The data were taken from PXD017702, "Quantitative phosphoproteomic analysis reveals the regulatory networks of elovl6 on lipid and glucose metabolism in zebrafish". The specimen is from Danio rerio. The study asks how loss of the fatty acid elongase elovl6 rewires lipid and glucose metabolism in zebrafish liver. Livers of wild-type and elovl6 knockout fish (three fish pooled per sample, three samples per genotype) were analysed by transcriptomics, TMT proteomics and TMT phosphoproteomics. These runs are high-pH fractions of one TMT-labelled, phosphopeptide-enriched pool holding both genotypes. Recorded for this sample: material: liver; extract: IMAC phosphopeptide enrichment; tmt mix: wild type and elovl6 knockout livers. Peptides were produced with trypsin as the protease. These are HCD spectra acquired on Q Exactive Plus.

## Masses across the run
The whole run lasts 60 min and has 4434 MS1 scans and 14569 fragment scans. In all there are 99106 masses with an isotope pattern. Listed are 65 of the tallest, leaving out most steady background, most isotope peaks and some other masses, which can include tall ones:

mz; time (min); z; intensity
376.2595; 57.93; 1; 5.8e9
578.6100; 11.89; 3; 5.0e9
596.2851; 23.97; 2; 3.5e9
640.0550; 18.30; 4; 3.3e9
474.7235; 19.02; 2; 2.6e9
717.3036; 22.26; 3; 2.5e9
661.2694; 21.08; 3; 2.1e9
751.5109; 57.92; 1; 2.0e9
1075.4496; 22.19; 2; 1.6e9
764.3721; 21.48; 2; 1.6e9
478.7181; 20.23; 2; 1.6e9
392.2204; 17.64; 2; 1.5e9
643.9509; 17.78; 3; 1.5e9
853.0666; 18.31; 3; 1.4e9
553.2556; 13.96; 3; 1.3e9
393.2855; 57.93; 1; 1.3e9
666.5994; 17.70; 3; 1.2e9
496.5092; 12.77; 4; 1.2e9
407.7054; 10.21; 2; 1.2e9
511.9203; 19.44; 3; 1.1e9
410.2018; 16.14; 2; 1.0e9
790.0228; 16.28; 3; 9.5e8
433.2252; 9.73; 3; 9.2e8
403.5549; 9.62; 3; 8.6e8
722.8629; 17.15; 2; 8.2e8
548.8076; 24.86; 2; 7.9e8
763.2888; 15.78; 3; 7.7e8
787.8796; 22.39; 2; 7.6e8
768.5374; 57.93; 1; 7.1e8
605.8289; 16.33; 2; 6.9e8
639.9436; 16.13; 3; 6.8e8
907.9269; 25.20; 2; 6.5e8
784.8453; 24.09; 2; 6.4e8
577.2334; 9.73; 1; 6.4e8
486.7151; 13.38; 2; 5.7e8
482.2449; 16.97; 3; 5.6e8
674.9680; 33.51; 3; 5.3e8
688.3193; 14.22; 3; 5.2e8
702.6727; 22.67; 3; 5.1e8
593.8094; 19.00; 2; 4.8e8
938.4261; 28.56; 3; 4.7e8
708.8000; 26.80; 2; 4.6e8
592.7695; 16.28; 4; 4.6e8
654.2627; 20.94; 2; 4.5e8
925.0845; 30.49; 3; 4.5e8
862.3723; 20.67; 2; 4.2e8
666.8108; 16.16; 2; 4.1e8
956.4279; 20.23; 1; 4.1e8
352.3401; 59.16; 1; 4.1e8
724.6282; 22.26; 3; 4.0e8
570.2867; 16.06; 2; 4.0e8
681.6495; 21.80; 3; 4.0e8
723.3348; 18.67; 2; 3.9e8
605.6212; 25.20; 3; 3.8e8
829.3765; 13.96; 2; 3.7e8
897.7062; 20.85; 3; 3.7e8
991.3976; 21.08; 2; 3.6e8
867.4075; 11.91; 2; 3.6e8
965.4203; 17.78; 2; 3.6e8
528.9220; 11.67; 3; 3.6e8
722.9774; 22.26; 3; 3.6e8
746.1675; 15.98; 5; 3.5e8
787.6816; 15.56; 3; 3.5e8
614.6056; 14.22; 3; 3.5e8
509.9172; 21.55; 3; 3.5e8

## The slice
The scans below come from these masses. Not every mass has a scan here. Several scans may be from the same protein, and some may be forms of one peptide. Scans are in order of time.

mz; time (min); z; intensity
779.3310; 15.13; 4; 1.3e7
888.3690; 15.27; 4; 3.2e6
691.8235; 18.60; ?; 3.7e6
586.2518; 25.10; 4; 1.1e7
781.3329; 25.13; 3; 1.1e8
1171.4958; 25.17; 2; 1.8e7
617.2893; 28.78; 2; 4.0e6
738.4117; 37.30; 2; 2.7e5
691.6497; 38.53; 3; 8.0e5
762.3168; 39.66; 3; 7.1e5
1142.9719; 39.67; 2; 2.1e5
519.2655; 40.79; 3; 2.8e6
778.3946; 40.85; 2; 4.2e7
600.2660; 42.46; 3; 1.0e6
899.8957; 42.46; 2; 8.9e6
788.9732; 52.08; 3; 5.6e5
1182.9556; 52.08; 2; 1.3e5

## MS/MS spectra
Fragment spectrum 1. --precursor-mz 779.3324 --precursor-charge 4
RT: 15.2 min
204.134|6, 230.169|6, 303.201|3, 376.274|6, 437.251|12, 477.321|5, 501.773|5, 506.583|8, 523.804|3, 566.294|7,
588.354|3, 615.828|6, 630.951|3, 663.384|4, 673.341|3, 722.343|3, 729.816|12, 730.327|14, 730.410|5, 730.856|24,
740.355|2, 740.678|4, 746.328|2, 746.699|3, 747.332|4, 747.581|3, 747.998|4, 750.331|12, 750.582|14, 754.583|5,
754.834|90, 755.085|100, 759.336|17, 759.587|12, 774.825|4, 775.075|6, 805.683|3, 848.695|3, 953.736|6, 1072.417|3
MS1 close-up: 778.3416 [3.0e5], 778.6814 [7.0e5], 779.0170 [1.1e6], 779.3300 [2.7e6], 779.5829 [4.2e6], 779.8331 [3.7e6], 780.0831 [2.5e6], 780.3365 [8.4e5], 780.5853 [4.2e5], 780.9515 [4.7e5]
Suggested sequence: (+229.16)-S(+79.97)SSEHEEEEEDRDDEEERPDK(+229.16)
Confidence in the match: 0.35
Runners-up: (+229.16)-SSS(+79.97)EHEEEEEDRDDEEERPDK(+229.16) (0.25); (+229.16)-SS(+79.97)SEHEEEEEDRDDEEERPDK(+229.16) (0.25)
Too few site-determining ions to place the modification firmly.
What each peak is (first sequence):
204.134|6 [?], 230.169|6 [cleaved tag], 303.201|3 [?], 376.274|6 [y1], 437.251|12 [y5 2+], 477.321|5 [?], 501.773|5 [y6 2+], 506.583|8 [y10 3+], 523.804|3 [?], 566.294|7 [y7 2+],
588.354|3 [y3], 615.828|6 [?], 630.951|3 [y13 3+], 663.384|4 [?], 673.341|3 [?], 722.343|3 [?], 729.816|12 [?], 730.327|14 [?], 730.410|5 [?], 730.856|24 [?],
740.355|2 [?], 740.678|4 [?], 746.328|2 [?], 746.699|3 [?], 747.332|4 [?], 747.581|3 [?], 747.998|4 [?], 750.331|12 [?], 750.582|14 [?], 754.583|5 [?],
754.834|90 [precursor-H3PO4 4+], 755.085|100 [precursor-H3PO4 4+ M+1], 759.336|17 [?], 759.587|12 [?], 774.825|4 [precursor-H2O 4+], 775.075|6 [precursor-NH3 4+], 805.683|3 [y17 3+], 848.695|3 [y18 3+], 953.736|6 [?], 1072.417|3 [b16-H3PO4 2+]

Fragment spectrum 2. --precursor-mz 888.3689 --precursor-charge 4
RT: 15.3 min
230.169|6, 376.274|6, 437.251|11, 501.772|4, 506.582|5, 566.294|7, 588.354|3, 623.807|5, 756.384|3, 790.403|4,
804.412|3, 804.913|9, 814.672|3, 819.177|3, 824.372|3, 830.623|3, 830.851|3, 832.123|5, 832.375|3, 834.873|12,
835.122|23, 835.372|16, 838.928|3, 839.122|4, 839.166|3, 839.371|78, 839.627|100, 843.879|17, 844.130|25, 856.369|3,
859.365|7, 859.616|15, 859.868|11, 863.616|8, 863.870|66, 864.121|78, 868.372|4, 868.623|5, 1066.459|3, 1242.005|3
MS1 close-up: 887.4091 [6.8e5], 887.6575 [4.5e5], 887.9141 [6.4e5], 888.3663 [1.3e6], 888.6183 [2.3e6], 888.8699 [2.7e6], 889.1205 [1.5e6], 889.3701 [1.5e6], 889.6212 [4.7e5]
Suggested sequence: (+229.16)-AERS(+79.97)SS(+79.97)EHEEEEEDRDDEEERPDK(+229.16)
Confidence in the match: 0.30
Runners-up: (+229.16)-AERSS(+79.97)S(+79.97)EHEEEEEDRDDEEERPDK(+229.16) (0.30); (+229.16)-AERS(+79.97)S(+79.97)SEHEEEEEDRDDEEERPDK(+229.16) (0.25)
Too few site-determining ions to place the modification firmly.
What each peak is (first sequence):
230.169|6 [cleaved tag], 376.274|6 [y1], 437.251|11 [y5 2+], 501.772|4 [y6 2+], 506.582|5 [y10 3+], 566.294|7 [y7 2+], 588.354|3 [y3], 623.807|5 [y8 2+], 756.384|3 [?], 790.403|4 [?],
804.412|3 [?], 804.913|9 [?], 814.672|3 [?], 819.177|3 [?], 824.372|3 [?], 830.623|3 [?], 830.851|3 [?], 832.123|5 [?], 832.375|3 [?], 834.873|12 [?],
835.122|23 [?], 835.372|16 [?], 838.928|3 [?], 839.122|4 [?], 839.166|3 [?], 839.371|78 [?], 839.627|100 [?], 843.879|17 [?], 844.130|25 [?], 856.369|3 [?],
859.365|7 [?], 859.616|15 [?], 859.868|11 [?], 863.616|8 [?], 863.870|66 [precursor-H3PO4 4+], 864.121|78 [precursor-H3PO4 4+ M+1], 868.372|4 [?], 868.623|5 [?], 1066.459|3 [y15-NH3 2+], 1242.005|3 [?]

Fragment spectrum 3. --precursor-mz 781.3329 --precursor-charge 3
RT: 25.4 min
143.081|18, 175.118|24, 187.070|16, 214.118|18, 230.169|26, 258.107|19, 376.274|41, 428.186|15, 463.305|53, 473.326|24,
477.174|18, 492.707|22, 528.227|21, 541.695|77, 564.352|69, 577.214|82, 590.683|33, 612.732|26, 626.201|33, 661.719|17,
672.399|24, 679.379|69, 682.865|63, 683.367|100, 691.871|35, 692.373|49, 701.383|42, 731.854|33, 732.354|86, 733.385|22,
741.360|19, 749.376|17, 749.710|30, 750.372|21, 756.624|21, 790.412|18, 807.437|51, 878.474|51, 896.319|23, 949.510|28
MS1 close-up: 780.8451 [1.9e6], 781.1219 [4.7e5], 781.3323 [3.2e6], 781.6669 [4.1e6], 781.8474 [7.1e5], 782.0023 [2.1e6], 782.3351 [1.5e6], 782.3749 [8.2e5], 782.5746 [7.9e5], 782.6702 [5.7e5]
Suggested sequence: (+229.16)-DES(+79.97)GS(+79.97)EGEAAAAAQDTSK(+229.16)
Confidence in the match: 0.90
What each peak is:
143.081|18 [?], 175.118|24 [?], 187.070|16 [?], 214.118|18 [int. AAA], 230.169|26 [cleaved tag], 258.107|19 [int. GEA], 376.274|41 [y1], 428.186|15 [?], 463.305|53 [y2], 473.326|24 [?],
477.174|18 [?], 492.707|22 [?], 528.227|21 [?], 541.695|77 [?], 564.352|69 [y3], 577.214|82 [?], 590.683|33 [?], 612.732|26 [?], 626.201|33 [?], 661.719|17 [?],
672.399|24 [?], 679.379|69 [y4], 682.865|63 [?], 683.367|100 [?], 691.871|35 [?], 692.373|49 [?], 701.383|42 [?], 731.854|33 [?], 732.354|86 [?], 733.385|22 [?],
741.360|19 [?], 749.376|17 [?], 749.710|30 [?], 750.372|21 [?], 756.624|21 [?], 790.412|18 [y5-NH3], 807.437|51 [y5], 878.474|51 [y6], 896.319|23 [b6-H3PO4], 949.510|28 [y7]

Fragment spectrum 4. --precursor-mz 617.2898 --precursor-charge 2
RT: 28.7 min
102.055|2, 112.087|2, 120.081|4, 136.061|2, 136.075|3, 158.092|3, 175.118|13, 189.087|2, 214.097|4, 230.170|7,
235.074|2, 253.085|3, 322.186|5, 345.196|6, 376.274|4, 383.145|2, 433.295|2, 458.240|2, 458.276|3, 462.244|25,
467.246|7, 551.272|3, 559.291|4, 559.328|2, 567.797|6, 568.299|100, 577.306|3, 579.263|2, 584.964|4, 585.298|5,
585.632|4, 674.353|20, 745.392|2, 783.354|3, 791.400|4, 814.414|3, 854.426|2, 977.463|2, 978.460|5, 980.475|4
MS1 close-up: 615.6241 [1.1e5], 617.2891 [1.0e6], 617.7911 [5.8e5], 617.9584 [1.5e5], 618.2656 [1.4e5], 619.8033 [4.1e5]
Suggested sequence: (+229.16)-DITDAS(+79.97)FR
Confidence in the match: 0.99
What each peak is:
102.055|2 [?], 112.087|2 [imm. R-NH3], 120.081|4 [imm. F], 136.061|2 [?], 136.075|3 [?], 158.092|3 [y1-NH3], 175.118|13 [y1], 189.087|2 [?], 214.097|4 [?], 230.170|7 [cleaved tag],
235.074|2 [?], 253.085|3 [?], 322.186|5 [y2], 345.196|6 [b1], 376.274|4 [?], 383.145|2 [?], 433.295|2 [?], 458.240|2 [?], 458.276|3 [b2], 462.244|25 [y4-H3PO4],
467.246|7 [?], 551.272|3 [?], 559.291|4 [?], 559.328|2 [b3], 567.797|6 [?], 568.299|100 [precursor-H3PO4 2+], 577.306|3 [?], 579.263|2 [?], 584.964|4 [?], 585.298|5 [?],
585.632|4 [?], 674.353|20 [b4], 745.392|2 [b5], 783.354|3 [?], 791.400|4 [y7-H3PO4], 814.414|3 [b6-H3PO4], 854.426|2 [?], 977.463|2 [?], 978.460|5 [?], 980.475|4 [?]

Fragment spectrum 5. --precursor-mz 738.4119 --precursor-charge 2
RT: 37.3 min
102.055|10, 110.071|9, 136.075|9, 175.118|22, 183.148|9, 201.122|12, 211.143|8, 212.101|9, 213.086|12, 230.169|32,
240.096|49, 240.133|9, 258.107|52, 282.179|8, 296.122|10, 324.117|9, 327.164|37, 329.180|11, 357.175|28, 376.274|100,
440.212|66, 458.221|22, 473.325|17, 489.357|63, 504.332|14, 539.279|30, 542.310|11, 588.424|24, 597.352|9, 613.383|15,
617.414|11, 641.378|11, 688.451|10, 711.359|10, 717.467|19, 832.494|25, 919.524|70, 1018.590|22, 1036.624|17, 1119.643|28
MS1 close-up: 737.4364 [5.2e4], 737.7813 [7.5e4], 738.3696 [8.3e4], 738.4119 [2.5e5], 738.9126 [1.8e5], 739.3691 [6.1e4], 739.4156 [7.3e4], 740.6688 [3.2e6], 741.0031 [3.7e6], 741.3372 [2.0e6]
Suggested sequence: (+42.01)-ASGVTVSDEVIK(+229.16)
Confidence in the match: 0.99
What each peak is:
102.055|10 [imm. E], 110.071|9 [?], 136.075|9 [?], 175.118|22 [?], 183.148|9 [?], 201.122|12 [int. VT], 211.143|8 [?], 212.101|9 [?], 213.086|12 [?], 230.169|32 [cleaved tag],
240.096|49 [b3-H2O], 240.133|9 [?], 258.107|52 [b3], 282.179|8 [?], 296.122|10 [?], 324.117|9 [?], 327.164|37 [?], 329.180|11 [a4], 357.175|28 [b4], 376.274|100 [y1],
440.212|66 [b5-H2O], 458.221|22 [b5], 473.325|17 [?], 489.357|63 [y2], 504.332|14 [?], 539.279|30 [b6-H2O], 542.310|11 [?], 588.424|24 [y3], 597.352|9 [?], 613.383|15 [?],
617.414|11 [?], 641.378|11 [?], 688.451|10 [?], 711.359|10 [?], 717.467|19 [y4], 832.494|25 [y5], 919.524|70 [y6], 1018.590|22 [y7], 1036.624|17 [?], 1119.643|28 [y8]

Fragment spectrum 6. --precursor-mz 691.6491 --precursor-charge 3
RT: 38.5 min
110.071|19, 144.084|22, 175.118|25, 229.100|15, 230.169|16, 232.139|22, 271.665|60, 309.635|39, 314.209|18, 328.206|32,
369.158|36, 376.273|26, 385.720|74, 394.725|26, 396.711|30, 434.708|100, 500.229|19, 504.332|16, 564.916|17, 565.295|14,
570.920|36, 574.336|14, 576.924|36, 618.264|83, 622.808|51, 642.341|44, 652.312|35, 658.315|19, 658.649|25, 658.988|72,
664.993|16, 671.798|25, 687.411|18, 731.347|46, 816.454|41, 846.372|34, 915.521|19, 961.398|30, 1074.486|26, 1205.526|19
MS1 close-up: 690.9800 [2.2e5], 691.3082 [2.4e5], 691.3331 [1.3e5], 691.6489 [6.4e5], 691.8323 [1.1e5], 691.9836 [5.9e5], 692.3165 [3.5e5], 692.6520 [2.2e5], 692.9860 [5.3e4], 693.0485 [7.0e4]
Suggested sequence: (+229.16)-RSS(+79.97)IDMLDDLPC(+57.02)EGR
Confidence in the match: 0.75
Runners-up: (+229.16)-RS(+79.97)SIDMLDDLPC(+57.02)EGR (0.25)
Too few site-determining ions to place the modification firmly.
What each peak is (first sequence):
110.071|19 [?], 144.084|22 [?], 175.118|25 [y1], 229.100|15 [?], 230.169|16 [cleaved tag], 232.139|22 [y2], 271.665|60 [b3-H3PO4 2+], 309.635|39 [y5 2+], 314.209|18 [?], 328.206|32 [b4-H3PO4 2+],
369.158|36 [?], 376.273|26 [?], 385.720|74 [b5-H3PO4 2+], 394.725|26 [?], 396.711|30 [?], 434.708|100 [b5 2+], 500.229|19 [b6 2+], 504.332|16 [?], 564.916|17 [?], 565.295|14 [b8-H3PO4 2+],
570.920|36 [?], 574.336|14 [?], 576.924|36 [?], 618.264|83 [y5], 622.808|51 [b9-H3PO4 2+], 642.341|44 [?], 652.312|35 [?], 658.315|19 [?], 658.649|25 [?], 658.988|72 [precursor-H3PO4 3+],
664.993|16 [?], 671.798|25 [b9 2+], 687.411|18 [?], 731.347|46 [y6], 816.454|41 [?], 846.372|34 [y7], 915.521|19 [?], 961.398|30 [y8], 1074.486|26 [y9], 1205.526|19 [y10]

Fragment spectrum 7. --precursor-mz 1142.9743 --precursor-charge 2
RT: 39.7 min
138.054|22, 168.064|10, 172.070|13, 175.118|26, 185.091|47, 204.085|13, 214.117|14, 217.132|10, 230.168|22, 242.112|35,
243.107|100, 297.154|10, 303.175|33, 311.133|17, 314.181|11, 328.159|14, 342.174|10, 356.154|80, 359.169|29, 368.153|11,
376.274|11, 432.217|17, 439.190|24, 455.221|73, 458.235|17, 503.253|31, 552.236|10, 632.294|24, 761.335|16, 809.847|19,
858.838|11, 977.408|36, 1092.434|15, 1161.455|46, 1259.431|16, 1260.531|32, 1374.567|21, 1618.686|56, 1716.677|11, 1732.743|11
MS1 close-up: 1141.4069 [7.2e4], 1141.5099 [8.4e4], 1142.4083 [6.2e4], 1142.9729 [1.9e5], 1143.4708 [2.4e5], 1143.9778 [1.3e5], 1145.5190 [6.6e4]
Suggested sequence: (+42.01)-AAGNVNPFNVS(+79.97)DSEEEAEQR
Confidence in the match: 0.99
What each peak is:
138.054|22 [?], 168.064|10 [?], 172.070|13 [int. GN], 175.118|26 [y1], 185.091|47 [b2], 204.085|13 [?], 214.117|14 [a3], 217.132|10 [?], 230.168|22 [?], 242.112|35 [b3],
243.107|100 [int. AGN], 297.154|10 [?], 303.175|33 [y2], 311.133|17 [?], 314.181|11 [?], 328.159|14 [a4], 342.174|10 [int. AGNV], 356.154|80 [b4], 359.169|29 [int. NPF], 368.153|11 [?],
376.274|11 [?], 432.217|17 [y3], 439.190|24 [?], 455.221|73 [b5], 458.235|17 [int. VNPF], 503.253|31 [y4], 552.236|10 [b6-NH3], 632.294|24 [y5], 761.335|16 [y6], 809.847|19 [y14-H3PO4 2+],
858.838|11 [y14 2+], 977.408|36 [y8], 1092.434|15 [y9], 1161.455|46 [y10-H3PO4], 1259.431|16 [y10], 1260.531|32 [y11-H3PO4], 1374.567|21 [y12-H3PO4], 1618.686|56 [y14-H3PO4], 1716.677|11 [?], 1732.743|11 [?]

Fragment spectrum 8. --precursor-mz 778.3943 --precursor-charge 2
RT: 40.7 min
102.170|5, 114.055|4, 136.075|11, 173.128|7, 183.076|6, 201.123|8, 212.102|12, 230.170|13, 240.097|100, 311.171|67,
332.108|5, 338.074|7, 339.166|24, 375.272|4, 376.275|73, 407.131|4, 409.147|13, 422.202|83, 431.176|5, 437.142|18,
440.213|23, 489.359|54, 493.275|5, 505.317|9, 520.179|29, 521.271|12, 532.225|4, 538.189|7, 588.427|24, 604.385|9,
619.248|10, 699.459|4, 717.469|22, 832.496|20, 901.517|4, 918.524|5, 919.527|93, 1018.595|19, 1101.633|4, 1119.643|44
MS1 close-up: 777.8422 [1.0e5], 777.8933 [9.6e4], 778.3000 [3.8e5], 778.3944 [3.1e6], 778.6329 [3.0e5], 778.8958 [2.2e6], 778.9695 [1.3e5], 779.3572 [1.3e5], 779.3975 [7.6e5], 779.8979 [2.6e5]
Against scan 5, this peptide measures about 79.96 Da heavier. Shared peaks include scan 5's y1, y2, y3, y4, y5, y6, y7 and y8. Moved by the same mass: that scan's b3 to 338.074, b4 to 437.142, b5 to 538.189.
Suggested sequence: (+42.01)-AS(+79.97)GVTVSDEVIK(+229.16)
Confidence in the match: 0.99
What each peak is:
102.170|5 [?], 114.055|4 [b1], 136.075|11 [?], 173.128|7 [int. VT-CO], 183.076|6 [b2-H3PO4], 201.123|8 [int. VT], 212.102|12 [?], 230.170|13 [cleaved tag], 240.097|100 [b3-H3PO4], 311.171|67 [?],
332.108|5 [int. SDE], 338.074|7 [b3], 339.166|24 [b4-H3PO4], 375.272|4 [?], 376.275|73 [y1], 407.131|4 [?], 409.147|13 [a4], 422.202|83 [?], 431.176|5 [int. VSDE], 437.142|18 [b4],
440.213|23 [b5-H3PO4], 489.359|54 [y2], 493.275|5 [?], 505.317|9 [?], 520.179|29 [b5-H2O], 521.271|12 [?], 532.225|4 [?], 538.189|7 [b5], 588.427|24 [y3], 604.385|9 [?],
619.248|10 [b6-H2O], 699.459|4 [y4-H2O], 717.469|22 [y4], 832.496|20 [y5], 901.517|4 [y6-H2O], 918.524|5 [?], 919.527|93 [y6], 1018.595|19 [y7], 1101.633|4 [y8-H2O], 1119.643|44 [y8]

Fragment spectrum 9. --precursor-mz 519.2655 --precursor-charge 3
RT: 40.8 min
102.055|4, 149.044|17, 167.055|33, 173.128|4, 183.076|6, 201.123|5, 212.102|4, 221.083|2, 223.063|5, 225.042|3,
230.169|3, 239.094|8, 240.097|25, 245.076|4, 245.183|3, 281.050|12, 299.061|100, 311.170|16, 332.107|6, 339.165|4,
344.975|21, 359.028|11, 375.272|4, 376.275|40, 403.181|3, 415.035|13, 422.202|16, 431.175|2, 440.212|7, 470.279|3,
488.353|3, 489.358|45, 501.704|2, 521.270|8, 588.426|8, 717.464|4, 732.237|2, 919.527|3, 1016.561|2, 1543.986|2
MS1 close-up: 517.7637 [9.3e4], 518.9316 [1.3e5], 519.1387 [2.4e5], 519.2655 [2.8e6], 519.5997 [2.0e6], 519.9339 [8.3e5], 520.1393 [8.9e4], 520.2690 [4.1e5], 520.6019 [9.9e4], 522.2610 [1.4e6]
Same neutral mass as scan 8, at another charge and at about the same time. The peaks in common include scan 8's y1, y2, y3, y4 and y6.
Suggested sequence: (+42.01)-AS(+79.97)GVTVSDEVIK(+229.16)
Confidence in the match: 0.98
What each peak is:
102.055|4 [imm. E], 149.044|17 [?], 167.055|33 [?], 173.128|4 [?], 183.076|6 [b2-H3PO4], 201.123|5 [?], 212.102|4 [?], 221.083|2 [?], 223.063|5 [?], 225.042|3 [?],
230.169|3 [cleaved tag], 239.094|8 [?], 240.097|25 [b3-H3PO4], 245.076|4 [?], 245.183|3 [y2 2+], 281.050|12 [b2], 299.061|100 [?], 311.170|16 [?], 332.107|6 [int. SDE], 339.165|4 [b4-H3PO4],
344.975|21 [?], 359.028|11 [?], 375.272|4 [?], 376.275|40 [y1], 403.181|3 [int. TVSD], 415.035|13 [?], 422.202|16 [?], 431.175|2 [int. VSDE], 440.212|7 [b5-H3PO4], 470.279|3 [?],
488.353|3 [?], 489.358|45 [y2], 501.704|2 [?], 521.270|8 [?], 588.426|8 [y3], 717.464|4 [y4], 732.237|2 [?], 919.527|3 [y6], 1016.561|2 [?], 1543.986|2 [?]

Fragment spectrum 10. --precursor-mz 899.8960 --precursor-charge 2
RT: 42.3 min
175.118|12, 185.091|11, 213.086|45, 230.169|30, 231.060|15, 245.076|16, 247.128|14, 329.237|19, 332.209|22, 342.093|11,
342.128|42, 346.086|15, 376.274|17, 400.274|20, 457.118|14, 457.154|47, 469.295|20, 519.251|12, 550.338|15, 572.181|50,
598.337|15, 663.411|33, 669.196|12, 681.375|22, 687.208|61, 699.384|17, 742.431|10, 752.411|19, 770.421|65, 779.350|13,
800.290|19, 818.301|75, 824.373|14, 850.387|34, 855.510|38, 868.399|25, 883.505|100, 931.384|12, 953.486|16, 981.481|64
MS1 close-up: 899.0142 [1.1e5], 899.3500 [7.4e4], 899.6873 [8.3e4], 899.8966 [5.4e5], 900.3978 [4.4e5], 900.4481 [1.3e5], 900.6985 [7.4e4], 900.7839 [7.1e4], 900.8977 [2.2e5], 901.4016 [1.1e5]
Suggested sequence: (+229.16)-VAS(+79.97)ETALPDEDDDL
Confidence in the match: 0.99
What each peak is:
175.118|12 [?], 185.091|11 [int. PD-CO], 213.086|45 [int. PD], 230.169|30 [cleaved tag], 231.060|15 [int. DD], 245.076|16 [int. DE], 247.128|14 [y2], 329.237|19 [b1], 332.209|22 [?], 342.093|11 [?],
342.128|42 [int. PDE], 346.086|15 [int. DDD], 376.274|17 [?], 400.274|20 [b2], 457.118|14 [?], 457.154|47 [int. PDED], 469.295|20 [b3-H3PO4], 519.251|12 [?], 550.338|15 [?], 572.181|50 [int. PDEDD],
598.337|15 [b4-H3PO4], 663.411|33 [?], 669.196|12 [?], 681.375|22 [?], 687.208|61 [int. PDEDDD], 699.384|17 [b5-H3PO4], 742.431|10 [?], 752.411|19 [?], 770.421|65 [b6-H3PO4], 779.350|13 [b5-H2O],
800.290|19 [y7-H2O], 818.301|75 [y7], 824.373|14 [?], 850.387|34 [b6-H2O], 855.510|38 [?], 868.399|25 [b6], 883.505|100 [b7-H3PO4], 931.384|12 [y8], 953.486|16 [a7], 981.481|64 [b7]

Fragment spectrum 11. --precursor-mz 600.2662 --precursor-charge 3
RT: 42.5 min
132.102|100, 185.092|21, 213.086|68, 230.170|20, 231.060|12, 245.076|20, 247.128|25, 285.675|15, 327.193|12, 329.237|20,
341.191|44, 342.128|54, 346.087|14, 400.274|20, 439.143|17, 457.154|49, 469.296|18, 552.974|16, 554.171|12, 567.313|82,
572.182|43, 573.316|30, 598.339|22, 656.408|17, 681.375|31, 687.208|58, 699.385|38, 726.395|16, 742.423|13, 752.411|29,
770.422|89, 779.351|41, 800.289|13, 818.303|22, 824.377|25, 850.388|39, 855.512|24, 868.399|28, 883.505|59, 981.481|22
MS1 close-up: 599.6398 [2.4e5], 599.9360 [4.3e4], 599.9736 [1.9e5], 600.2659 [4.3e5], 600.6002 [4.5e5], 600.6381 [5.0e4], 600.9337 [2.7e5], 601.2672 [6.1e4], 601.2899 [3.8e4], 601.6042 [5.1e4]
Same neutral mass as scan 10, in a different charge state and at about the same time. Shared peaks include that scan's b1, b2, b6, b7, y2 and y7.
Suggested sequence: (+229.16)-VAS(+79.97)ETALPDEDDDL
Confidence in the match: 0.99
What each peak is:
132.102|100 [y1], 185.092|21 [int. PD-CO], 213.086|68 [int. PD], 230.170|20 [cleaved tag], 231.060|12 [int. DD], 245.076|20 [int. DE], 247.128|25 [y2], 285.675|15 [?], 327.193|12 [?], 329.237|20 [b1],
341.191|44 [?], 342.128|54 [int. PDE], 346.087|14 [int. DDD], 400.274|20 [b2], 439.143|17 [?], 457.154|49 [int. PDED], 469.296|18 [b3-H3PO4], 552.974|16 [?], 554.171|12 [?], 567.313|82 [?],
572.182|43 [int. PDEDD], 573.316|30 [?], 598.339|22 [b4-H3PO4], 656.408|17 [?], 681.375|31 [?], 687.208|58 [int. PDEDDD], 699.385|38 [b5-H3PO4], 726.395|16 [?], 742.423|13 [?], 752.411|29 [?],
770.422|89 [b6-H3PO4], 779.351|41 [b5-H2O], 800.289|13 [y7-H2O], 818.303|22 [y7], 824.377|25 [?], 850.388|39 [b6-H2O], 855.512|24 [?], 868.399|28 [b6], 883.505|59 [b7-H3PO4], 981.481|22 [b7]

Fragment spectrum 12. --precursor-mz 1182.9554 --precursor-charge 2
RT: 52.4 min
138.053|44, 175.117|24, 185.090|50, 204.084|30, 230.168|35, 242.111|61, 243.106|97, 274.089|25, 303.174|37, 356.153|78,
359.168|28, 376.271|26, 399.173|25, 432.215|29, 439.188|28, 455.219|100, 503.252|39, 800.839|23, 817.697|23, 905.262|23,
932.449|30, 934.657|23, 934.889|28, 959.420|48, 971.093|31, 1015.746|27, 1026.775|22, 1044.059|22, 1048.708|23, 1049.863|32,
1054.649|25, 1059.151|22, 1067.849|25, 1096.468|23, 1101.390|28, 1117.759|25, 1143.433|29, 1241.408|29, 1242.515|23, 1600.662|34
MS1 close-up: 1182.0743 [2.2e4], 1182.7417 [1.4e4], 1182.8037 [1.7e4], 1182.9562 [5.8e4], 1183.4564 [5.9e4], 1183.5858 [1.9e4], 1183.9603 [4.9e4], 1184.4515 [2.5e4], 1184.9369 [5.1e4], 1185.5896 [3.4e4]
Relative to scan 7, this peptide measures about 79.96 Da heavier. Shared peaks include that scan's b2, b3, b4, b5, y1, y2, y3 and y4.
Suggested sequence: (+42.01)-AAGNVNPFNVS(+79.97)DS(+79.97)EEEAEQR
Confidence in the match: 0.99
What each peak is:
138.053|44 [?], 175.117|24 [y1], 185.090|50 [b2], 204.084|30 [?], 230.168|35 [?], 242.111|61 [b3], 243.106|97 [int. AGN], 274.089|25 [?], 303.174|37 [y2], 356.153|78 [b4],
359.168|28 [int. NPF], 376.271|26 [?], 399.173|25 [?], 432.215|29 [y3], 439.188|28 [?], 455.219|100 [b5], 503.252|39 [y4], 800.839|23 [?], 817.697|23 [?], 905.262|23 [?],
932.449|30 [?], 934.657|23 [?], 934.889|28 [?], 959.420|48 [?], 971.093|31 [?], 1015.746|27 [?], 1026.775|22 [?], 1044.059|22 [?], 1048.708|23 [?], 1049.863|32 [?],
1054.649|25 [?], 1059.151|22 [?], 1067.849|25 [?], 1096.468|23 [?], 1101.390|28 [?], 1117.759|25 [?], 1143.433|29 [?], 1241.408|29 [y10-H3PO4], 1242.515|23 [?], 1600.662|34 [?]

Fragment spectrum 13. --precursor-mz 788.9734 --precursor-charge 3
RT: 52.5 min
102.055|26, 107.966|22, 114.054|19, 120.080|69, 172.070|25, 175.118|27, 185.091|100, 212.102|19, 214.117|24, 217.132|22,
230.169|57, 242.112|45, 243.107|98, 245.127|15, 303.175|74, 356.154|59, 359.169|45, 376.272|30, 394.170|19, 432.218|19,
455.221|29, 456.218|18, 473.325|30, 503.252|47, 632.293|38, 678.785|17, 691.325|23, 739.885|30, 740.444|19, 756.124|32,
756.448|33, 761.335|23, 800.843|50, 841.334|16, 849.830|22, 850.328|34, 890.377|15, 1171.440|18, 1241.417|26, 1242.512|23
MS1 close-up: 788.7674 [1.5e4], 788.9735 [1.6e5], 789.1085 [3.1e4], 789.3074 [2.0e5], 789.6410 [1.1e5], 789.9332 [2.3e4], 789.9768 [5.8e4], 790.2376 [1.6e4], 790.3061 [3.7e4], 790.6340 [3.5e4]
Same neutral mass as scan 12, in a different charge state and at about the same time. Shared peaks include scan 12's b2, b3, b4, b5, y1, y2, y3 and y4.
Suggested sequence: (+42.01)-AAGNVNPFNVS(+79.97)DS(+79.97)EEEAEQR
Confidence in the match: 0.99
What each peak is:
102.055|26 [imm. E], 107.966|22 [?], 114.054|19 [b1], 120.080|69 [imm. F], 172.070|25 [int. GN], 175.118|27 [y1], 185.091|100 [b2], 212.102|19 [int. NP], 214.117|24 [a3], 217.132|22 [int. PF-CO],
230.169|57 [?], 242.112|45 [b3], 243.107|98 [int. AGN], 245.127|15 [int. PF], 303.175|74 [y2], 356.154|59 [b4], 359.169|45 [int. NPF], 376.272|30 [?], 394.170|19 [?], 432.218|19 [y3],
455.221|29 [b5], 456.218|18 [?], 473.325|30 [?], 503.252|47 [y4], 632.293|38 [y5], 678.785|17 [?], 691.325|23 [?], 739.885|30 [?], 740.444|19 [?], 756.124|32 [?],
756.448|33 [?], 761.335|23 [y6], 800.843|50 [?], 841.334|16 [?], 849.830|22 [y14-H3PO4 2+], 850.328|34 [y14-H3PO4 2+ M+1], 890.377|15 [y7], 1171.440|18 [?], 1241.417|26 [y10-H3PO4], 1242.512|23 [?]

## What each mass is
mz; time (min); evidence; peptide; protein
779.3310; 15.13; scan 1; (+229.16)-S(+79.97)SSEHEEEEEDRDDEEERPDK(+229.16) (site uncertain); fkbp15b
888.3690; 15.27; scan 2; (+229.16)-AERS(+79.97)SS(+79.97)EHEEEEEDRDDEEERPDK(+229.16) (site uncertain); fkbp15b
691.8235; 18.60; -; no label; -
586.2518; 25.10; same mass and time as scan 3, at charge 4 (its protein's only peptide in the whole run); (+229.16)-DES(+79.97)GS(+79.97)EGEAAAAAQDTSK(+229.16); dkc1 (rests on one peptide)
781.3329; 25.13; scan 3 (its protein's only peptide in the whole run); (+229.16)-DES(+79.97)GS(+79.97)EGEAAAAAQDTSK(+229.16); dkc1 (rests on one peptide)
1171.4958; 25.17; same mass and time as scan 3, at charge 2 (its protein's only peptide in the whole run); (+229.16)-DES(+79.97)GS(+79.97)EGEAAAAAQDTSK(+229.16); dkc1 (rests on one peptide)
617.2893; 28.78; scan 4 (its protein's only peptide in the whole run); (+229.16)-DITDAS(+79.97)FR; ftcd (rests on one peptide)
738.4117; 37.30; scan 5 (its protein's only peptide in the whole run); (+42.01)-ASGVTVSDEVIK(+229.16); cfl2 (rests on one peptide)
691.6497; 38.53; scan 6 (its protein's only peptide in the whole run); (+229.16)-RSS(+79.97)IDMLDDLPC(+57.02)EGR (site uncertain); gata5 (rests on one peptide)
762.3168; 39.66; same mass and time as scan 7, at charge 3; (+42.01)-AAGNVNPFNVS(+79.97)DSEEEAEQR; relch
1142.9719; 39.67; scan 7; (+42.01)-AAGNVNPFNVS(+79.97)DSEEEAEQR; relch
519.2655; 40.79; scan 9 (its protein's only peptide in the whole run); (+42.01)-AS(+79.97)GVTVSDEVIK(+229.16); cfl2 (rests on one peptide)
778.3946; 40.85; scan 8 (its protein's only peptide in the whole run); (+42.01)-AS(+79.97)GVTVSDEVIK(+229.16); cfl2 (rests on one peptide)
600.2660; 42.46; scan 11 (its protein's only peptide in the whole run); (+229.16)-VAS(+79.97)ETALPDEDDDL; ran (rests on one peptide)
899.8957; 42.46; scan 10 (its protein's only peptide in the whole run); (+229.16)-VAS(+79.97)ETALPDEDDDL; ran (rests on one peptide)
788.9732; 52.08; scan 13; (+42.01)-AAGNVNPFNVS(+79.97)DS(+79.97)EEEAEQR; relch
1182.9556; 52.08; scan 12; (+42.01)-AAGNVNPFNVS(+79.97)DS(+79.97)EEEAEQR; relch

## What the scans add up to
- Scans 1 and 2: 2 peptides of peptidylprolyl isomerase (fkbp15b, A0A0R4IUL0). These scans cover residues 920-943 of its 1201 residues.